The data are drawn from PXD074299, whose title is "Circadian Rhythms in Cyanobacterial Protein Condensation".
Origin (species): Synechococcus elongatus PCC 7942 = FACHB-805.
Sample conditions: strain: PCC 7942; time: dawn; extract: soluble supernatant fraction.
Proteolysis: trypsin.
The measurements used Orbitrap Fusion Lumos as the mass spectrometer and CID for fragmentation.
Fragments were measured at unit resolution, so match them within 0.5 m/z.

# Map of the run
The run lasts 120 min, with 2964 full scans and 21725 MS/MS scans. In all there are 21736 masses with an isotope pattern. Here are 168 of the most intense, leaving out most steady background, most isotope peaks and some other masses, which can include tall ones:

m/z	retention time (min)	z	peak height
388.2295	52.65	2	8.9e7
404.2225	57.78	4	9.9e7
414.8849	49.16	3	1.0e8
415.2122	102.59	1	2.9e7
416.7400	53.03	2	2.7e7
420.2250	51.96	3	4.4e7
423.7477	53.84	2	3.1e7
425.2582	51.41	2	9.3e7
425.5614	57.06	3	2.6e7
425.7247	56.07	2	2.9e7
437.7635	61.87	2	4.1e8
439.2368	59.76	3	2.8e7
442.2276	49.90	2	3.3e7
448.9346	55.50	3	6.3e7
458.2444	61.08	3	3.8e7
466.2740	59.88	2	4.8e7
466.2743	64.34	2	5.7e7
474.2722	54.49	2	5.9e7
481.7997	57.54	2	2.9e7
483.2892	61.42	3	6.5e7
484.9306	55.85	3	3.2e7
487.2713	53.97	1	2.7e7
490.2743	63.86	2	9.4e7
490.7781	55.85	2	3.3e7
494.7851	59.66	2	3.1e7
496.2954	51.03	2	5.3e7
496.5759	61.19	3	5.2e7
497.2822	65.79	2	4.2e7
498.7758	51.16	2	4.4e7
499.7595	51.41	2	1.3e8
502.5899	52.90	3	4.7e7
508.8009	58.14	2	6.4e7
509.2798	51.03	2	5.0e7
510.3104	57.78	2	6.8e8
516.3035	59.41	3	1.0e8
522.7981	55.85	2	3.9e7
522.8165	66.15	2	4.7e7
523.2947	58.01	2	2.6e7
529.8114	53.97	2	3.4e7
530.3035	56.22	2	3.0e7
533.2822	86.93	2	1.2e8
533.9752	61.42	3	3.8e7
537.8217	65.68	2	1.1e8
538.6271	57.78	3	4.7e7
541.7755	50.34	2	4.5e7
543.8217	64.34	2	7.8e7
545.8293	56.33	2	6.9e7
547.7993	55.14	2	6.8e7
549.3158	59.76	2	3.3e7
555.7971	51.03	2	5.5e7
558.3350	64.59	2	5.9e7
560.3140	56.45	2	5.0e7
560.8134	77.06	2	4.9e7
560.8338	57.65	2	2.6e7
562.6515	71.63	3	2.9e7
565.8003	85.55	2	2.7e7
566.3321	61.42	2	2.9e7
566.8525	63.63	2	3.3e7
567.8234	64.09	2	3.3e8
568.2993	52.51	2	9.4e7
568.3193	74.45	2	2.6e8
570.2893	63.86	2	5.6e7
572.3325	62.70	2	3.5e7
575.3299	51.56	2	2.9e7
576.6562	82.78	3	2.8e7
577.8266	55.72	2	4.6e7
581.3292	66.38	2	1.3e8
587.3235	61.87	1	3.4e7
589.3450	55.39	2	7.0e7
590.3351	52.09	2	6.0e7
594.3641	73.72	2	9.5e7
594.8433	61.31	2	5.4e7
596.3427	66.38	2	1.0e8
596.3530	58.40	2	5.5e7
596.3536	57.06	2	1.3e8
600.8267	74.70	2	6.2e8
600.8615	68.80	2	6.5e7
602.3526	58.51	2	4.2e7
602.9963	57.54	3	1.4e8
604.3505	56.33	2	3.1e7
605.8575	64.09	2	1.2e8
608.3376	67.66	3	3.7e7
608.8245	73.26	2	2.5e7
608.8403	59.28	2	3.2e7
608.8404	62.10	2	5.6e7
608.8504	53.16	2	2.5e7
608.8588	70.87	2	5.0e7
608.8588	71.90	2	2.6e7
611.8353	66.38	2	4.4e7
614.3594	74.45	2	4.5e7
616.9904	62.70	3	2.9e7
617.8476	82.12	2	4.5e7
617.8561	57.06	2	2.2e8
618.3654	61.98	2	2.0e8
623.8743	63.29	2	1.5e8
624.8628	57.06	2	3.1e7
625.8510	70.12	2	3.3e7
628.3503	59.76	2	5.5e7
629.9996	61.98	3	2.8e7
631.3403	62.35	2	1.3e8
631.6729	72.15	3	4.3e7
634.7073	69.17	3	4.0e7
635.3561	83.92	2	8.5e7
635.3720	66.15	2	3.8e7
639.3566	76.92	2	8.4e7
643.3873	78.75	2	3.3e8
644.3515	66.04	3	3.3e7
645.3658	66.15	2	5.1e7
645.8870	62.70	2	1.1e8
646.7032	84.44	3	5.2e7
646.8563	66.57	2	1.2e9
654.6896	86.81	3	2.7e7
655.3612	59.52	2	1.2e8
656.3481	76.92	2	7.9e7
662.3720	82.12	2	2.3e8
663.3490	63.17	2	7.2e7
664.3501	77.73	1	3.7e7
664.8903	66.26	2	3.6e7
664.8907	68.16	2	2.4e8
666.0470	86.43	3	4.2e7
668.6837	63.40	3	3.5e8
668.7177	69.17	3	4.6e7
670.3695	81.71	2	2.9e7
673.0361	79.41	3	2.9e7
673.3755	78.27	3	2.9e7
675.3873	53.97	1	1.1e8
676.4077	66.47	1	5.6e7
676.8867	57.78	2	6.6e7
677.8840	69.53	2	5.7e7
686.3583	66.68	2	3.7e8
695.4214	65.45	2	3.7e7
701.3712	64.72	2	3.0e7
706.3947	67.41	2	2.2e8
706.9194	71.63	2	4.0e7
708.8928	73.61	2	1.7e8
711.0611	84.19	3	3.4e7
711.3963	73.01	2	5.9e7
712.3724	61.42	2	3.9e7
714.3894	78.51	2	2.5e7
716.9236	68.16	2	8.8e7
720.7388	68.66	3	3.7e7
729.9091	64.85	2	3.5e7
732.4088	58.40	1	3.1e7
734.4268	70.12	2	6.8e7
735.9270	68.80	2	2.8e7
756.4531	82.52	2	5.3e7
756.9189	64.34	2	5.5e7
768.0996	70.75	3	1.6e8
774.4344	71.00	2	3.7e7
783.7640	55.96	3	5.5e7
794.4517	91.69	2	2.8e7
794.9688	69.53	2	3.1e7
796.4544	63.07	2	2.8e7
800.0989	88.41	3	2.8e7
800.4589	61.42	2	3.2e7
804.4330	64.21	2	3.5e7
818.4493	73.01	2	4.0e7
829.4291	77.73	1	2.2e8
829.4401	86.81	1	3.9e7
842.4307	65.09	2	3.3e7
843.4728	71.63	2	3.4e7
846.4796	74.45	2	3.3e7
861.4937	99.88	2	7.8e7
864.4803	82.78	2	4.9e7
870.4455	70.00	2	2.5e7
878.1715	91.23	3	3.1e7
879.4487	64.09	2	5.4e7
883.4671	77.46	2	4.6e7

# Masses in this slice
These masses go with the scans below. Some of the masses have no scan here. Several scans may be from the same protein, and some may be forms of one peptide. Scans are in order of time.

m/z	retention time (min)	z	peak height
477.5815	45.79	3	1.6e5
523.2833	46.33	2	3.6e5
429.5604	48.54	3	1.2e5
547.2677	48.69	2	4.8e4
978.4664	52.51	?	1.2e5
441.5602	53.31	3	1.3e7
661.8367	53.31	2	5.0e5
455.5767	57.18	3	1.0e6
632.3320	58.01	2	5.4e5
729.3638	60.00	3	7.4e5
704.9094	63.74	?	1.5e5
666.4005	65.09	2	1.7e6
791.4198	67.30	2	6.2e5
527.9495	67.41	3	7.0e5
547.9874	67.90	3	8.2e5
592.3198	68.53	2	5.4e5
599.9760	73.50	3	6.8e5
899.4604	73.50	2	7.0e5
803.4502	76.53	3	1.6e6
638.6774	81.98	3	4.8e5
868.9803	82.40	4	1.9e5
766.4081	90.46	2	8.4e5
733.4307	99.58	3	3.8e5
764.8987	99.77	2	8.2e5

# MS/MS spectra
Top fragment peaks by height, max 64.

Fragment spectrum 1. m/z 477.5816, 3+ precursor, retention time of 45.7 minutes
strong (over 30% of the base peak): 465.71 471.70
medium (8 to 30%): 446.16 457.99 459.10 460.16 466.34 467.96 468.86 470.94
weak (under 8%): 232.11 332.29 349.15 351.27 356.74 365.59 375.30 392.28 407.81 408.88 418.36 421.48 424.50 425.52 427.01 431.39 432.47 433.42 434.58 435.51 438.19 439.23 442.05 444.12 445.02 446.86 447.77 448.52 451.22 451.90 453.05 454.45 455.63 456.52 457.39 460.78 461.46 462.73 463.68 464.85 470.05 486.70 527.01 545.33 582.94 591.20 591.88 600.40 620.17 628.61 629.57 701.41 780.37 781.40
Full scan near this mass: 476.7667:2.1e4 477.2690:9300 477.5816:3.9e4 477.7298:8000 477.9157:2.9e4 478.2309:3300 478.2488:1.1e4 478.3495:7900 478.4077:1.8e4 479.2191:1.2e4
What it could be:
1. [+229.1629]-GGDRDRPSEGR, probability 0.99
From: RNA methyltransferase TrmH, group 3 (Synpcc7942_2119, Q31LC0)
Peak identities:
m/z 232.11: y2 +GR
m/z 545.33: y5 +PSE
m/z 701.41: y6 +R
m/z 408.88: y7^2+ +D
m/z 459.10: b3 +[+229.1629]-GGD
m/z 471.70: precursor-18^3+

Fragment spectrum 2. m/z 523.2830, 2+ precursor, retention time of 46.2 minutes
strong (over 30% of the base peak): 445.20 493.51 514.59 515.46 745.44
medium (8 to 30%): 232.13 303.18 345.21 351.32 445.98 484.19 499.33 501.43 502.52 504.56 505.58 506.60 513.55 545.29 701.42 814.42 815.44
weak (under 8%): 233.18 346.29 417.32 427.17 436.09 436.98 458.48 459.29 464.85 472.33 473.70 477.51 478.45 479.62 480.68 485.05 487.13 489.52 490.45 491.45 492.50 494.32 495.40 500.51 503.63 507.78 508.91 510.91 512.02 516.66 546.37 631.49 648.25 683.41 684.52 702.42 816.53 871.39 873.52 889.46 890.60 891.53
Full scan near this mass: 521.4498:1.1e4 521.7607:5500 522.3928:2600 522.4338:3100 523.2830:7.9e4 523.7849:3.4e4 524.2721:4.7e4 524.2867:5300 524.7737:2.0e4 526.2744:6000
Relative to scan 1, this peptide measures about 385.17 Da lighter. Recurring here: scan 1's y2, y5 and y6.
What it could be:
1. [+229.1629]-DRPSEGR, probability 0.85
2. anything else, probability 0.15
From: RNA methyltransferase TrmH, group 3 (Synpcc7942_2119, Q31LC0)
Peak identities:
m/z 232.13: y2 +GR
m/z 545.29: y5 +PSE
m/z 701.42: y6 +R
m/z 351.32: y6^2+
m/z 345.21: b1 +[+229.1629]-D
m/z 501.43: b2 +R
m/z 814.42: b5 +PSE
m/z 871.39: b6 +G
m/z 683.41: y6-18
m/z 484.19: b2-17
m/z 514.59: precursor-18^2+
m/z 485.05: b2-17 iso1
m/z 546.37: y5 iso1
m/z 702.42: y6 iso1
m/z 815.44: b5 iso1

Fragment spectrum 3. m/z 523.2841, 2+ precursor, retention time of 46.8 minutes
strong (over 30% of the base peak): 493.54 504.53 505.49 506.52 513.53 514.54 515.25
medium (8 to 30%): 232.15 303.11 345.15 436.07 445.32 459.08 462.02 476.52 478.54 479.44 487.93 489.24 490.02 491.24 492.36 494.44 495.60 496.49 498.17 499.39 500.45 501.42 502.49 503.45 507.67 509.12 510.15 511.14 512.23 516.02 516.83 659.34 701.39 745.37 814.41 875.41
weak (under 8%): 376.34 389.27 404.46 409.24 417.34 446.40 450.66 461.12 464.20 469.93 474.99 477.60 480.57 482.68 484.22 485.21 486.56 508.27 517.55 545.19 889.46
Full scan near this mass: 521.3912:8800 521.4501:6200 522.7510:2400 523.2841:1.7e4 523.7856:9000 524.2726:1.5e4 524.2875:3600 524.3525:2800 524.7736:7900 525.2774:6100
The same precursor as scan 2. The peaks in common include that scan's b1, b2, b5, y2, y5 and y6.
What it could be:
1. [+229.1629]-DRPSEGR, probability 0.90
From: RNA methyltransferase TrmH, group 3 (Synpcc7942_2119, Q31LC0)
Peak identities:
m/z 232.15: y2 +GR
m/z 545.19: y5 +PSE
m/z 701.39: y6 +R
m/z 345.15: b1 +[+229.1629]-D
m/z 501.42: b2 +R
m/z 814.41: b5 +PSE
m/z 484.22: b2-17
m/z 514.54: precursor-18^2+
m/z 515.25: precursor-17^2+

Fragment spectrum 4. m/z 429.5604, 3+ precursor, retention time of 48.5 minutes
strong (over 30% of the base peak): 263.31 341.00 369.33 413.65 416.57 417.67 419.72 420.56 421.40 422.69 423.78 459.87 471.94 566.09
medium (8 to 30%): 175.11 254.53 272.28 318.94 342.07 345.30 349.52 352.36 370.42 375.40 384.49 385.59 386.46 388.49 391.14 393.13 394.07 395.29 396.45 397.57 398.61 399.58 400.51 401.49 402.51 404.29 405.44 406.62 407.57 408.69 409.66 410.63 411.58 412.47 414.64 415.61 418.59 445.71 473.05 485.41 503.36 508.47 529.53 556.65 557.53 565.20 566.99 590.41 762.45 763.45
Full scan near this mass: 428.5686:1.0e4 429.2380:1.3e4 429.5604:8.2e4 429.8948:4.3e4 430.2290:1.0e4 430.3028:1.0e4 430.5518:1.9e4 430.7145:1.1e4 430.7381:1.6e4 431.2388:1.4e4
What it could be:
1. [+229.1629]-DASSGDRPPR, probability 0.99
From: HAD family hydrolase (Synpcc7942_0693, Q31QE4)
Peak identities:
m/z 175.11: y1 +R
m/z 272.28: y2 +P
m/z 369.33: y3 +P
m/z 263.31: y4^2+ +R
m/z 349.52: y6^2+ +GD
m/z 393.13: y7^2+ +S
m/z 471.94: y9^2+ +AS
m/z 345.30: b1 +[+229.1629]-D
m/z 503.36: b3 +AS
m/z 590.41: b4 +S
m/z 762.45: b6 +GD
m/z 459.87: b7^2+ +R
m/z 508.47: b8^2+ or y4-17
m/z 370.42: y3 iso1
m/z 763.45: b6 iso1

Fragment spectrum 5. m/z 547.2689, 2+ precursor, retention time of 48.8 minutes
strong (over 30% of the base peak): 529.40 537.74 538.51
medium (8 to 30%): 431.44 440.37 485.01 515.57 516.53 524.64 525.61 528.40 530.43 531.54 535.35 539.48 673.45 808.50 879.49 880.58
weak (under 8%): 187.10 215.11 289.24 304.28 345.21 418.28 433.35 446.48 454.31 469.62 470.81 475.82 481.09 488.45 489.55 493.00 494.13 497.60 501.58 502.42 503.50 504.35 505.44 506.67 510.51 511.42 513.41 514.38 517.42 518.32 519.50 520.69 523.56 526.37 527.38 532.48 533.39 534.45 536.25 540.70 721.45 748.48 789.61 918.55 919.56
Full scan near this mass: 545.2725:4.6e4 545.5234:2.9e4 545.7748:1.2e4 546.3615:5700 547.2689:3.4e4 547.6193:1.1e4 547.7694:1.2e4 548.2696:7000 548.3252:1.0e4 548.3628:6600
What it could be:
1. TIASQM[+15.9949]AEAR, probability 0.98
From: DNA topoisomerase 1 (topA, P34185)
Peak identities:
m/z 721.45: y6
m/z 808.50: y7 +S
m/z 879.49: y8 +A
m/z 440.37: y8^2+
m/z 215.11: b2 +TI
m/z 431.44: y8-18^2+
m/z 187.10: a2
m/z 345.21: a4
m/z 880.58: y8 iso1

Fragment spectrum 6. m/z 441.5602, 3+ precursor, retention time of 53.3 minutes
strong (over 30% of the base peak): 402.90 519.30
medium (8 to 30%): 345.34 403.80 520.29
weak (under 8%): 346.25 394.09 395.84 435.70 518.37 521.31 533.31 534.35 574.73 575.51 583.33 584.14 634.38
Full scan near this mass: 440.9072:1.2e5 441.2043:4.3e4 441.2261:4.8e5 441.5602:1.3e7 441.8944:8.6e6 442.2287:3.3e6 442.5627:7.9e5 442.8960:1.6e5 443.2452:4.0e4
What it could be:
1. [+229.1629]-SSDDRPNFR, probability 0.99
From: RNA methyltransferase TrmH, group 3 (Synpcc7942_2119, Q31LC0)
Peak identities:
m/z 533.31: y4
m/z 345.34: y5^2+ +R
m/z 402.90: y6^2+ +D
m/z 519.30: b3 +[+229.1629]-SSD
m/z 634.38: b4 +D
m/z 395.84: b5^2+ +R
m/z 520.29: b3 iso1
m/z 534.35: y4 iso1

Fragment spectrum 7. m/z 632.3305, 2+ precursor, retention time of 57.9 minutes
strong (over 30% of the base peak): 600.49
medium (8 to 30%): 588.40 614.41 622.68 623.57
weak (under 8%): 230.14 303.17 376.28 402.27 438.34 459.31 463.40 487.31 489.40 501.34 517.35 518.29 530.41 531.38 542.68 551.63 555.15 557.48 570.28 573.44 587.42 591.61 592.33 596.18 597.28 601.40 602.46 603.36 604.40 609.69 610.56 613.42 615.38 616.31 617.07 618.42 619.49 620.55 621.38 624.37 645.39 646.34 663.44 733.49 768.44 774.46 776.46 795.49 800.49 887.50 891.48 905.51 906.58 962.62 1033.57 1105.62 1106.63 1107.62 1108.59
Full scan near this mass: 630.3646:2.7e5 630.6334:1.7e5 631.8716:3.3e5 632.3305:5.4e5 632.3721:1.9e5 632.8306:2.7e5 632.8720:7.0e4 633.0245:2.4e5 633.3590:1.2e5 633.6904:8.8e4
What it could be:
1. [+229.1629]-M[+15.9949]LENEGIGR, probability 0.65
2. anything else, probability 0.35
From: DNA topoisomerase 1 (topA, P34185), if the peptide is right
Peak identities:
m/z 402.27: y4
m/z 645.39: y6 +NE
m/z 774.46: y7 +E
m/z 887.50: y8 +L
m/z 646.34: y6 iso1

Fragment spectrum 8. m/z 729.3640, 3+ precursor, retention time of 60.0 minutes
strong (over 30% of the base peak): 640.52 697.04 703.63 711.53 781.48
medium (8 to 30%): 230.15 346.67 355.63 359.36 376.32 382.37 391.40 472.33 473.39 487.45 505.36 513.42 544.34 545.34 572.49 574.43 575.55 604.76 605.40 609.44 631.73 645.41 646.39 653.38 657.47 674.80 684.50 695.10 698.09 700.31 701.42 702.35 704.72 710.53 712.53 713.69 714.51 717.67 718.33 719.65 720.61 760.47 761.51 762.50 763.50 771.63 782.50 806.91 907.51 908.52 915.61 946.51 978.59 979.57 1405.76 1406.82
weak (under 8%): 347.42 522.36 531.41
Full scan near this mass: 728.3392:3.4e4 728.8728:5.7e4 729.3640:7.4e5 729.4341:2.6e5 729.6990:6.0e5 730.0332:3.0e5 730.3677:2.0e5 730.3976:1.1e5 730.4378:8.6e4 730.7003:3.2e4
What it could be:
1. [+229.1629]-GGQHTAPSNEAFDASLQAR, probability 0.99
From: SAM-dependent methyltransferase (Synpcc7942_2435, Q31KF4)
Peak identities:
m/z 487.45: y4
m/z 574.43: y5 +S
m/z 645.41: y6 +A
m/z 760.47: y7 +D
m/z 907.51: y8 +F
m/z 978.59: y9 +A
m/z 1405.76: y13
m/z 703.63: y13^2+
m/z 472.33: b3 +[+229.1629]-GGQ
m/z 609.44: b4 +H
m/z 710.53: b5 +T
m/z 781.48: b6 +A
m/z 391.40: b6^2+
m/z 604.76: b10^2+
m/z 640.52: b11^2+ +A
m/z 771.63: b13^2+ +FD
m/z 806.91: b14^2+ +A
m/z 531.41: b9-18^2+
m/z 646.39: y6 iso1
m/z 761.51: y7 iso1
m/z 782.50: b6 iso1
m/z 908.52: y8 iso1
m/z 979.57: y9 iso1
m/z 1406.82: y13 iso1

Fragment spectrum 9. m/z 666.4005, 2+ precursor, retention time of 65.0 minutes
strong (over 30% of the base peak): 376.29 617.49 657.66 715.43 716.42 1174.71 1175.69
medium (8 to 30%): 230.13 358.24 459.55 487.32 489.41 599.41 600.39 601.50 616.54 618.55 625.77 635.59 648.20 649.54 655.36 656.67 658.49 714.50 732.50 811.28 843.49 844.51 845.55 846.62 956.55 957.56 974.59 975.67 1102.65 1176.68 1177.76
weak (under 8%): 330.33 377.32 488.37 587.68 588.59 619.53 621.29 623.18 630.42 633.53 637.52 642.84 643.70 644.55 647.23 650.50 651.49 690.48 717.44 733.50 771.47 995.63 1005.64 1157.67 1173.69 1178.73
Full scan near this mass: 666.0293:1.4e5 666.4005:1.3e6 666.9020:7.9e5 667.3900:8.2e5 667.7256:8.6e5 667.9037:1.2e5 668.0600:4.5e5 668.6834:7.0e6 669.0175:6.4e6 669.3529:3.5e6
What it could be:
1. [+229.1629]-QELDQLK[+229.1629], probability 0.99
From: Maintenance of carboxysome distribution protein B (mcdB, Q8GJM6)
Peak identities:
m/z 376.29: y1 +K[+229.1629]
m/z 489.41: y2 +L
m/z 617.49: y3 +Q
m/z 732.50: y4 +D
m/z 845.55: y5 +L
m/z 974.59: y6 +E
m/z 358.24: b1 +[+229.1629]-Q
m/z 487.32: b2 +E
m/z 600.39: b3 +L
m/z 715.43: b4 +D
m/z 843.49: b5 +Q
m/z 956.55: b6 +L
m/z 599.41: y3-18
m/z 714.50: y4-18
m/z 330.33: a1
m/z 657.66: precursor-18^2+
m/z 377.32: y1 iso1
m/z 488.37: b2 iso1
m/z 601.50: b3 iso1
m/z 618.55: y3 iso1
m/z 716.42: b4 iso1
m/z 733.50: y4 iso1
m/z 844.51: b5 iso1
m/z 846.62: y5 iso1
m/z 975.67: y6 iso1

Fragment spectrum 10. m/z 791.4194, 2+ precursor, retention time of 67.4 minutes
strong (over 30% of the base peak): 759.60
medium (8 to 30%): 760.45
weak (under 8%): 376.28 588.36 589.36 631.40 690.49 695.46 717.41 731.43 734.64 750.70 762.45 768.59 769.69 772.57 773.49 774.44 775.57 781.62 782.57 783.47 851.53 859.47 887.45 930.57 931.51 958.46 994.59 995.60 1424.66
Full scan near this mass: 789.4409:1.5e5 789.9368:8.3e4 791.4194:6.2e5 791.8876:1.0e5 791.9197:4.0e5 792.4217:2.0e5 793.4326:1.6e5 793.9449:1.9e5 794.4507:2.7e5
What it could be:
1. [+229.1629]-GWDEGIATM[+15.9949]K[+229.1629], probability 0.90
From: Peptidyl-prolyl cis-trans isomerase (Synpcc7942_2354, Q31KN5)
Peak identities:
m/z 376.28: y1 +K[+229.1629]
m/z 695.46: y4 +ATM[+15.9949]
m/z 994.59: y7 +EGI
m/z 588.36: b3 +[+229.1629]-GWD
m/z 717.41: b4 +E
m/z 887.45: b6 +GI
m/z 930.57: a7
m/z 782.57: precursor-18^2+
m/z 589.36: b3 iso1
m/z 995.60: y7 iso1

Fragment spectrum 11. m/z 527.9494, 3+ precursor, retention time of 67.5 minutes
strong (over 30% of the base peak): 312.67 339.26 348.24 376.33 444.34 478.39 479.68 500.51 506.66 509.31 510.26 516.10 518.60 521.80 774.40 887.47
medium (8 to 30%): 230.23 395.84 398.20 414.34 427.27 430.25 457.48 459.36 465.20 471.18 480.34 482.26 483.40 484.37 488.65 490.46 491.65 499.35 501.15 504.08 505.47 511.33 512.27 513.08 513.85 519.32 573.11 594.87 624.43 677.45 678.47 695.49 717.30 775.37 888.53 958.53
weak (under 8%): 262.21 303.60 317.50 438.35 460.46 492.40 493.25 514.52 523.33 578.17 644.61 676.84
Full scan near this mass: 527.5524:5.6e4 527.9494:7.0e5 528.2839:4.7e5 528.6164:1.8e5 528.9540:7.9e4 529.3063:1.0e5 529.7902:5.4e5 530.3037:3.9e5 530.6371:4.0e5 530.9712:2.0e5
Same neutral mass as scan 10, at another charge and at about the same time. The peaks in common include that scan's b4, b6, y1 and y4.
What it could be:
1. [+229.1629]-GWDEGIATM[+15.9949]K[+229.1629], probability 0.99
From: Peptidyl-prolyl cis-trans isomerase (Synpcc7942_2354, Q31KN5)
Peak identities:
m/z 376.33: y1 +K[+229.1629]
m/z 523.33: y2 +M[+15.9949]
m/z 262.21: y2^2+
m/z 624.43: y3 +T
m/z 695.49: y4 +A
m/z 348.24: y4^2+
m/z 717.30: b4
m/z 774.40: b5 +G
m/z 887.47: b6 +I
m/z 444.34: b6^2+
m/z 958.53: b7 +A
m/z 479.68: b7^2+
m/z 677.45: y4-18
m/z 594.87: b9-18^2+
m/z 678.47: y4-18 iso1
m/z 775.37: b5 iso1
m/z 888.53: b6 iso1

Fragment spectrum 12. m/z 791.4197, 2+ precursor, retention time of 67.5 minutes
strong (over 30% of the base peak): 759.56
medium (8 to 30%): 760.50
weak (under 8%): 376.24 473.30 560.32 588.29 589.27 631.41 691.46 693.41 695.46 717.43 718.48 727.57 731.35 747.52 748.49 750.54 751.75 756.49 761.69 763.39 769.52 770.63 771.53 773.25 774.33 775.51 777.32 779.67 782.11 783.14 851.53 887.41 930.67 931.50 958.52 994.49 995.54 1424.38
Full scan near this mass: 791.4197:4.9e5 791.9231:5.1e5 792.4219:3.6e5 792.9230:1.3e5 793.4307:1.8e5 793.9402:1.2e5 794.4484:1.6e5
The same precursor as scan 10 and at about the same time. Recurring here: that scan's b3, b6, y1 and y7.
What it could be:
1. [+229.1629]-GWDEGIATM[+15.9949]K[+229.1629], probability 0.90
From: Peptidyl-prolyl cis-trans isomerase (Synpcc7942_2354, Q31KN5)
Peak identities:
m/z 376.24: y1 +K[+229.1629]
m/z 994.49: y7
m/z 588.29: b3 +[+229.1629]-GWD
m/z 774.33: b5 +EG
m/z 887.41: b6 +I
m/z 589.27: b3 iso1
m/z 775.51: b5 iso1
m/z 995.54: y7 iso1

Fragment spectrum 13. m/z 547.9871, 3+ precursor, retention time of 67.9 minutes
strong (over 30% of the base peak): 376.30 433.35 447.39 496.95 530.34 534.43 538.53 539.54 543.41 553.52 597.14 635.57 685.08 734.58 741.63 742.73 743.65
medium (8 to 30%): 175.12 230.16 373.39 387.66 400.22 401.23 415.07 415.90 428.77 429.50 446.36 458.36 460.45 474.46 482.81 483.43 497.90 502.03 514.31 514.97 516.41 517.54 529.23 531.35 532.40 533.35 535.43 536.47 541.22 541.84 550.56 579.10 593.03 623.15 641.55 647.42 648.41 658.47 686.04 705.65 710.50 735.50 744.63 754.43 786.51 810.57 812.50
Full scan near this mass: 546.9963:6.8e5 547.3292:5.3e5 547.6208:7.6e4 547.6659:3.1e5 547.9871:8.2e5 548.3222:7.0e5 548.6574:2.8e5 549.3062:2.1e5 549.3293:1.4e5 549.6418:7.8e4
What it could be:
1. [+229.1629]-IDRLEQDGIVVR, probability 0.99
From: Transcriptional regulator, MarR family (Synpcc7942_1159, Q31P30)
Peak identities:
m/z 175.12: y1 +R
m/z 373.39: y3 +VV
m/z 543.41: y5 +GI
m/z 658.47: y6 +D
m/z 786.51: y7 +Q
m/z 514.97: y9^2+ +LE
m/z 593.03: y10^2+ +R
m/z 428.77: b5^2+
m/z 550.56: b7^2+ +QD
m/z 579.10: b8^2+ +G
m/z 635.57: b9^2+ +I
m/z 685.08: b10^2+ +V
m/z 734.58: b11^2+ +V
m/z 458.36: b2 or y8^2+

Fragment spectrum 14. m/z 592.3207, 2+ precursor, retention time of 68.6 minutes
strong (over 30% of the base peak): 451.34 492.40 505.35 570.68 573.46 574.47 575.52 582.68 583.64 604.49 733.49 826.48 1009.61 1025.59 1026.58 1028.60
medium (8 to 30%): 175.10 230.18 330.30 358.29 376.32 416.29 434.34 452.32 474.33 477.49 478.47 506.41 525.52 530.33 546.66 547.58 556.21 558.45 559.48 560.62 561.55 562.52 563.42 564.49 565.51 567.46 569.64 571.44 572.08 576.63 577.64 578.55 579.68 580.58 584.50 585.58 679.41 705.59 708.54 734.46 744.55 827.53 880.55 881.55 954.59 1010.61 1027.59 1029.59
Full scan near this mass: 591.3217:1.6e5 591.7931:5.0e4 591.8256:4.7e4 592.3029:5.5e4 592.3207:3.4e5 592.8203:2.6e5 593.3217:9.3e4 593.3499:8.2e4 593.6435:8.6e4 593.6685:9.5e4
What it could be:
1. [+229.1629]-QFVEFER, probability 0.99
From: DevC (devC, Q8KPS7)
Peak identities:
m/z 175.10: y1 +R
m/z 451.34: y3 +FE
m/z 679.41: y5 +VE
m/z 826.48: y6 +F
m/z 358.29: b1 +[+229.1629]-Q
m/z 505.35: b2 +F
m/z 604.49: b3 +V
m/z 733.49: b4 +E
m/z 880.55: b5 +F
m/z 1009.61: b6 +E
m/z 330.30: a1
m/z 583.64: precursor-18^2+
m/z 452.32: y3 iso1
m/z 734.46: b4 iso1
m/z 827.53: y6 iso1
m/z 881.55: b5 iso1
m/z 1010.61: b6 iso1

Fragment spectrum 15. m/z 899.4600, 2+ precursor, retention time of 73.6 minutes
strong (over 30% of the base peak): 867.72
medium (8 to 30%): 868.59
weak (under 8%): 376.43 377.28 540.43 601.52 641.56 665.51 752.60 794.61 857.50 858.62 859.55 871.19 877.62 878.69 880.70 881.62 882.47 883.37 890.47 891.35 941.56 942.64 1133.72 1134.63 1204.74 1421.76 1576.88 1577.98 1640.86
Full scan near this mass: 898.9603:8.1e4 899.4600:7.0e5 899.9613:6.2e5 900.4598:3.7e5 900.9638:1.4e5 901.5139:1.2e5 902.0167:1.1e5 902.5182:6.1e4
What it could be:
1. [+229.1629]-FYTTDFEAM[+15.9949]AK[+229.1629], probability 0.90
From: Magnesium-protoporphyrin IX monomethyl ester [oxidative] cyclase (acsF, Q31LY2)
Peak identities:
m/z 376.43: y1 +K[+229.1629]
m/z 665.51: y4 +AM[+15.9949]A
m/z 941.56: y6 +FE
m/z 540.43: b2 +[+229.1629]-FY
m/z 857.50: b5 +TTD
m/z 1133.72: b7 +FE
m/z 1204.74: b8 +A
m/z 890.47: precursor-18^2+
m/z 858.62: b5 iso1
m/z 942.64: y6 iso1

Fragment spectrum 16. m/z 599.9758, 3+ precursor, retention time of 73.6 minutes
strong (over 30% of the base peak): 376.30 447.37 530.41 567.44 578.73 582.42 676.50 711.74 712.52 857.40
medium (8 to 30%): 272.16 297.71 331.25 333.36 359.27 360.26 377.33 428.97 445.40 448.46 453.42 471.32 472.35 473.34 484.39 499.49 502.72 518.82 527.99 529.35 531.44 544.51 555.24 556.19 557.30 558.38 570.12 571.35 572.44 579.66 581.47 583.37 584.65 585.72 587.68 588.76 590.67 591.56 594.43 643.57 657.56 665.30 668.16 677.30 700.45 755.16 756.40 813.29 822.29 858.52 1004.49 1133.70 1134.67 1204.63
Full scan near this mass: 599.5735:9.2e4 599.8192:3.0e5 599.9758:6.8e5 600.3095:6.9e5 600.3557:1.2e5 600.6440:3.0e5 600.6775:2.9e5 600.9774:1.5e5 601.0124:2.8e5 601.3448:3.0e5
The same neutral mass as scan 15, in a different charge state and at about the same time. Recurring here: scan 15's b5, b7, b8, y1 and y4.
What it could be:
1. [+229.1629]-FYTTDFEAM[+15.9949]AK[+229.1629], probability 0.99
From: Magnesium-protoporphyrin IX monomethyl ester [oxidative] cyclase (acsF, Q31LY2)
Peak identities:
m/z 376.30: y1 +K[+229.1629]
m/z 447.37: y2 +A
m/z 594.43: y3 +M[+15.9949]
m/z 297.71: y3^2+
m/z 665.30: y4 +A
m/z 333.36: y4^2+
m/z 471.32: y6^2+ +FE
m/z 857.40: b5
m/z 1004.49: b6 +F
m/z 502.72: b6^2+
m/z 1133.70: b7 +E
m/z 567.44: b7^2+
m/z 1204.63: b8 +A
m/z 676.50: b9^2+ +M[+15.9949]
m/z 359.27: y1-17
m/z 711.74: y10^2+ or b10^2+
m/z 448.46: y2 iso1
m/z 858.52: b5 iso1
m/z 1134.67: b7 iso1

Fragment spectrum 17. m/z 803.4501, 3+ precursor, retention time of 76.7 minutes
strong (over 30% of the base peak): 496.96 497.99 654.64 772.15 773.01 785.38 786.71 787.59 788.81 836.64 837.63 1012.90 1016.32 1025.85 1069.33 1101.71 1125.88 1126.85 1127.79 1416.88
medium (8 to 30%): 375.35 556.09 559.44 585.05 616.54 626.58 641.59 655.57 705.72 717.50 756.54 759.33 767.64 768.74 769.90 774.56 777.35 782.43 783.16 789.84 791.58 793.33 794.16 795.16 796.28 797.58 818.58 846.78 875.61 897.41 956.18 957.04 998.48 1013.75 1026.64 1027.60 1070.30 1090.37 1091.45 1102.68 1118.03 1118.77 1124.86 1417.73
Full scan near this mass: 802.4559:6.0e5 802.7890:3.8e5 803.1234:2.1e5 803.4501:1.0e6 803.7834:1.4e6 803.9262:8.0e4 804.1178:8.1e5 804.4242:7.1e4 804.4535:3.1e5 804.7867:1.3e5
What it could be:
1. [+229.1629]-EGSLTTGPELSDRPLQLLPR, probability 0.99
From: Maintenance of carboxysome distribution protein B (mcdB, Q8GJM6)
Peak identities:
m/z 626.58: y5
m/z 836.64: y7 +PL
m/z 496.96: y8^2+ +R
m/z 654.64: y11^2+ +LSD
m/z 767.64: y13^2+ +PE
m/z 846.78: y15^2+ +TG
m/z 897.41: y16^2+ +T
m/z 1025.85: y19^2+ +GSL
m/z 616.54: b4
m/z 717.50: b5 +T
m/z 818.58: b6 +T
m/z 875.61: b7 +G
m/z 1101.71: b9 +PE
m/z 1416.88: b12 +LSD
m/z 956.18: b16^2+
m/z 1012.90: b17^2+ +L
m/z 1069.33: b18^2+ +L
m/z 1118.03: b19^2+ +P
m/z 797.58: precursor-18^3+
m/z 837.63: y7 iso1
m/z 1102.68: b9 iso1
m/z 1417.73: b12 iso1

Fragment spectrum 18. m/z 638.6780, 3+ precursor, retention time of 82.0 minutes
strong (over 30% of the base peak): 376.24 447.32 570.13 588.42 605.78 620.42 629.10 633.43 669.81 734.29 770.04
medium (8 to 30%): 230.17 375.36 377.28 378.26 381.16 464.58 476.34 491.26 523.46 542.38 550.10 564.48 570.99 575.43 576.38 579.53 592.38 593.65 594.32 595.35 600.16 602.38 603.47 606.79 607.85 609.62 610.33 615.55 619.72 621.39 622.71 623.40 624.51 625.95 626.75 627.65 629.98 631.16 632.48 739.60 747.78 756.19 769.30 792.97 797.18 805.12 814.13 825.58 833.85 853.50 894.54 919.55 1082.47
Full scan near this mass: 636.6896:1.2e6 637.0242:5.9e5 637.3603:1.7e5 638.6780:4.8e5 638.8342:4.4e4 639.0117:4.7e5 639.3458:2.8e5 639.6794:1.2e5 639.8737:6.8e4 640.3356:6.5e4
What it could be:
1. [+229.1629]-DAGFWIYGAAGEAK[+229.1629], probability 0.99
From: RNA methyltransferase TrmH, group 3 (Synpcc7942_2119, Q31LC0)
Peak identities:
m/z 376.24: y1 +K[+229.1629]
m/z 447.32: y2 +A
m/z 576.38: y3 +E
m/z 633.43: y4 +G
m/z 620.42: b4
m/z 919.55: b6 +WI
m/z 570.13: b8^2+ +YG
m/z 605.78: b9^2+ +A
m/z 669.81: b11^2+ +AG
m/z 734.29: b12^2+ +E
m/z 770.04: b13^2+ +A
m/z 602.38: b4-18
m/z 592.38: a4
m/z 377.28: y1 iso1
m/z 621.39: b4 iso1

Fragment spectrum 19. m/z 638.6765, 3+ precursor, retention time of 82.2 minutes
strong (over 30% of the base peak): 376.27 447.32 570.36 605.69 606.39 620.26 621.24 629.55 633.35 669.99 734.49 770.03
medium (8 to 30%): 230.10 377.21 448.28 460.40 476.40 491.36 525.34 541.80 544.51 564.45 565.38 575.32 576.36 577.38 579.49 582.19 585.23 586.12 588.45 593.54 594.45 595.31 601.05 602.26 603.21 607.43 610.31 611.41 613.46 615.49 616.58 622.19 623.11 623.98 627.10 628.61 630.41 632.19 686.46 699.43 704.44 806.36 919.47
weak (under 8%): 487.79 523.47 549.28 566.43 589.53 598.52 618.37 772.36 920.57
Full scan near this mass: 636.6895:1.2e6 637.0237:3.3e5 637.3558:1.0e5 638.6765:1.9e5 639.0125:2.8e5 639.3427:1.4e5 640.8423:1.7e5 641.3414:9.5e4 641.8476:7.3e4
The same precursor as scan 18 and at about the same time. Recurring here: that scan's b9^2+, b11^2+, b12^2+, b13^2+, y1, y2, y3 and y4.
What it could be:
1. [+229.1629]-DAGFWIYGAAGEAK[+229.1629], probability 0.99
From: RNA methyltransferase TrmH, group 3 (Synpcc7942_2119, Q31LC0)
Peak identities:
m/z 376.27: y1 +K[+229.1629]
m/z 447.32: y2 +A
m/z 576.36: y3 +E
m/z 633.35: y4 +G
m/z 704.44: y5 +A
m/z 620.26: b4
m/z 806.36: b5 +W
m/z 919.47: b6 +I
m/z 541.80: b7^2+ +Y
m/z 570.36: b8^2+ +G
m/z 605.69: b9^2+ +A
m/z 669.99: b11^2+ +AG
m/z 734.49: b12^2+ +E
m/z 770.03: b13^2+ +A
m/z 377.21: y1 iso1
m/z 448.28: y2 iso1
m/z 577.38: y3 iso1
m/z 920.57: b6 iso1

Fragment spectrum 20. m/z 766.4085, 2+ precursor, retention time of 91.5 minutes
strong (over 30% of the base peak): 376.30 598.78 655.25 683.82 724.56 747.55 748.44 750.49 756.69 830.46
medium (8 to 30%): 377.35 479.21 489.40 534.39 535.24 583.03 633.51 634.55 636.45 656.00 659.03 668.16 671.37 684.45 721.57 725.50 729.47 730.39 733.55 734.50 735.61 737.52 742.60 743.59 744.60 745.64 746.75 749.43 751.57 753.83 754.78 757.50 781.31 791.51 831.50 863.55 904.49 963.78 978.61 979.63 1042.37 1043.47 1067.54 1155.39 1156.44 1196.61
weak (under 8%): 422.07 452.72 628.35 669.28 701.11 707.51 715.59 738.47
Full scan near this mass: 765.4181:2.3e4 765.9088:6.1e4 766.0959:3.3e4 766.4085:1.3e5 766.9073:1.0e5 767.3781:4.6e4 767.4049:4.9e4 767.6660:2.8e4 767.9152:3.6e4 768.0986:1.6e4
What it could be:
1. [+229.1629]-M[+15.9949]SRQFTC[+57.0215]K[+229.1629], probability 0.35
2. anything else, probability 0.65
Peak identities:
m/z 376.30: y1 +K[+229.1629]
m/z 1155.39: y7
m/z 748.44: b4
m/z 730.39: b4-18
m/z 978.61: b6-18
m/z 749.43: b4 iso1
m/z 979.63: b6-18 iso1

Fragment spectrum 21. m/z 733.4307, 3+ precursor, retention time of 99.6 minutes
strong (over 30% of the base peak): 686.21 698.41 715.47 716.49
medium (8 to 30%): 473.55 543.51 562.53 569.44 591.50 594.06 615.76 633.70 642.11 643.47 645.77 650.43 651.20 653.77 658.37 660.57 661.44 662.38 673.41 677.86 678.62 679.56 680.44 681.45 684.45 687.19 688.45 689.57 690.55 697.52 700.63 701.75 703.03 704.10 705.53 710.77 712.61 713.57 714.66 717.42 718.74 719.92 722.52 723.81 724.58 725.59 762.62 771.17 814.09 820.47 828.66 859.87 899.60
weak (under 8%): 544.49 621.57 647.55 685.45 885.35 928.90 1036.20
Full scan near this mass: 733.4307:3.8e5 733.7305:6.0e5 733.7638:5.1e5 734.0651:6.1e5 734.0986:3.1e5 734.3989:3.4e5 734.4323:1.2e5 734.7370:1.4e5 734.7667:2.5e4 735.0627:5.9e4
What it could be:
1. [+229.1629]-IAVLDFGQLIALGDPATVR, probability 0.90
From: ATPase (SEA0032, Q8GIU0)
Peak identities:
m/z 543.51: y5
m/z 658.37: y6 +D
m/z 715.47: y7 +G
m/z 899.60: y9 +AL
m/z 928.90: y18^2+
m/z 594.06: b9^2+
m/z 650.43: b10^2+ +I
m/z 686.21: b11^2+ +A
m/z 771.17: b13^2+ +LG
m/z 698.41: y7-17
m/z 828.66: b14^2+ or y8

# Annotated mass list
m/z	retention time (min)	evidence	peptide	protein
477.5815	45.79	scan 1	[+229.1629]-GGDRDRPSEGR	RNA methyltransferase TrmH, group 3 (Q31LC0)
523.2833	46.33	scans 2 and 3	[+229.1629]-DRPSEGR	RNA methyltransferase TrmH, group 3 (Q31LC0)
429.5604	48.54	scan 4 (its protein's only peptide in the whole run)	[+229.1629]-DASSGDRPPR	HAD family hydrolase (Q31QE4) (rests on one peptide)
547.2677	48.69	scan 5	TIASQM[+15.9949]AEAR	topA
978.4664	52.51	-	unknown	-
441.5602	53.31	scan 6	[+229.1629]-SSDDRPNFR	RNA methyltransferase TrmH, group 3 (Q31LC0)
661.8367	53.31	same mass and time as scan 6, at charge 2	[+229.1629]-SSDDRPNFR	RNA methyltransferase TrmH, group 3 (Q31LC0)
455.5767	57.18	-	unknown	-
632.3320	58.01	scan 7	[+229.1629]-M[+15.9949]LENEGIGR (uncertain)	topA, if the peptide is right
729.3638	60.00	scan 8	[+229.1629]-GGQHTAPSNEAFDASLQAR	SAM-dependent methyltransferase (Q31KF4)
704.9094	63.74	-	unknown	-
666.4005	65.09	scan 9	[+229.1629]-QELDQLK[+229.1629]	mcdB
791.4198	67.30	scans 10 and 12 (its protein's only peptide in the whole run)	[+229.1629]-GWDEGIATM[+15.9949]K[+229.1629]	Peptidyl-prolyl cis-trans isomerase (Q31KN5) (rests on one peptide)
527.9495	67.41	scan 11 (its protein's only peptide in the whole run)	[+229.1629]-GWDEGIATM[+15.9949]K[+229.1629]	Peptidyl-prolyl cis-trans isomerase (Q31KN5) (rests on one peptide)
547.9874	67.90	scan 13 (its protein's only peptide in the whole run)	[+229.1629]-IDRLEQDGIVVR	Transcriptional regulator, MarR family (Q31P30) (rests on one peptide)
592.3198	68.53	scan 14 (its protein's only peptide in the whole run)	[+229.1629]-QFVEFER	devC (rests on one peptide)
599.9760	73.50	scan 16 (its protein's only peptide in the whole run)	[+229.1629]-FYTTDFEAM[+15.9949]AK[+229.1629]	acsF (rests on one peptide)
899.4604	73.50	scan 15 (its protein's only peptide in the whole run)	[+229.1629]-FYTTDFEAM[+15.9949]AK[+229.1629]	acsF (rests on one peptide)
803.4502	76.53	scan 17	[+229.1629]-EGSLTTGPELSDRPLQLLPR	mcdB
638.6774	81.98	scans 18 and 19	[+229.1629]-DAGFWIYGAAGEAK[+229.1629]	RNA methyltransferase TrmH, group 3 (Q31LC0)
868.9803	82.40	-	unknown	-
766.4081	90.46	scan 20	[+229.1629]-M[+15.9949]SRQFTC[+57.0215]K[+229.1629] (only a guess)	-
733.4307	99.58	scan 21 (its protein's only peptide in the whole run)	[+229.1629]-IAVLDFGQLIALGDPATVR	ATPase (Q8GIU0) (rests on one peptide)
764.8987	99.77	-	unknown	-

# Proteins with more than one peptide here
- Scans 1, 2, 3, 6, 18 and 19: 4 peptides of RNA methyltransferase TrmH, group 3 (Synpcc7942_2119, Q31LC0). These scans cover residues 17-25, 30-36, 79-89 and 406-419 of its 519 residues.
- Scans 9 and 17: 2 peptides of Maintenance of carboxysome distribution protein B (mcdB, Q8GJM6). These scans cover residues 19-38 and 140-146 of its 152 residues.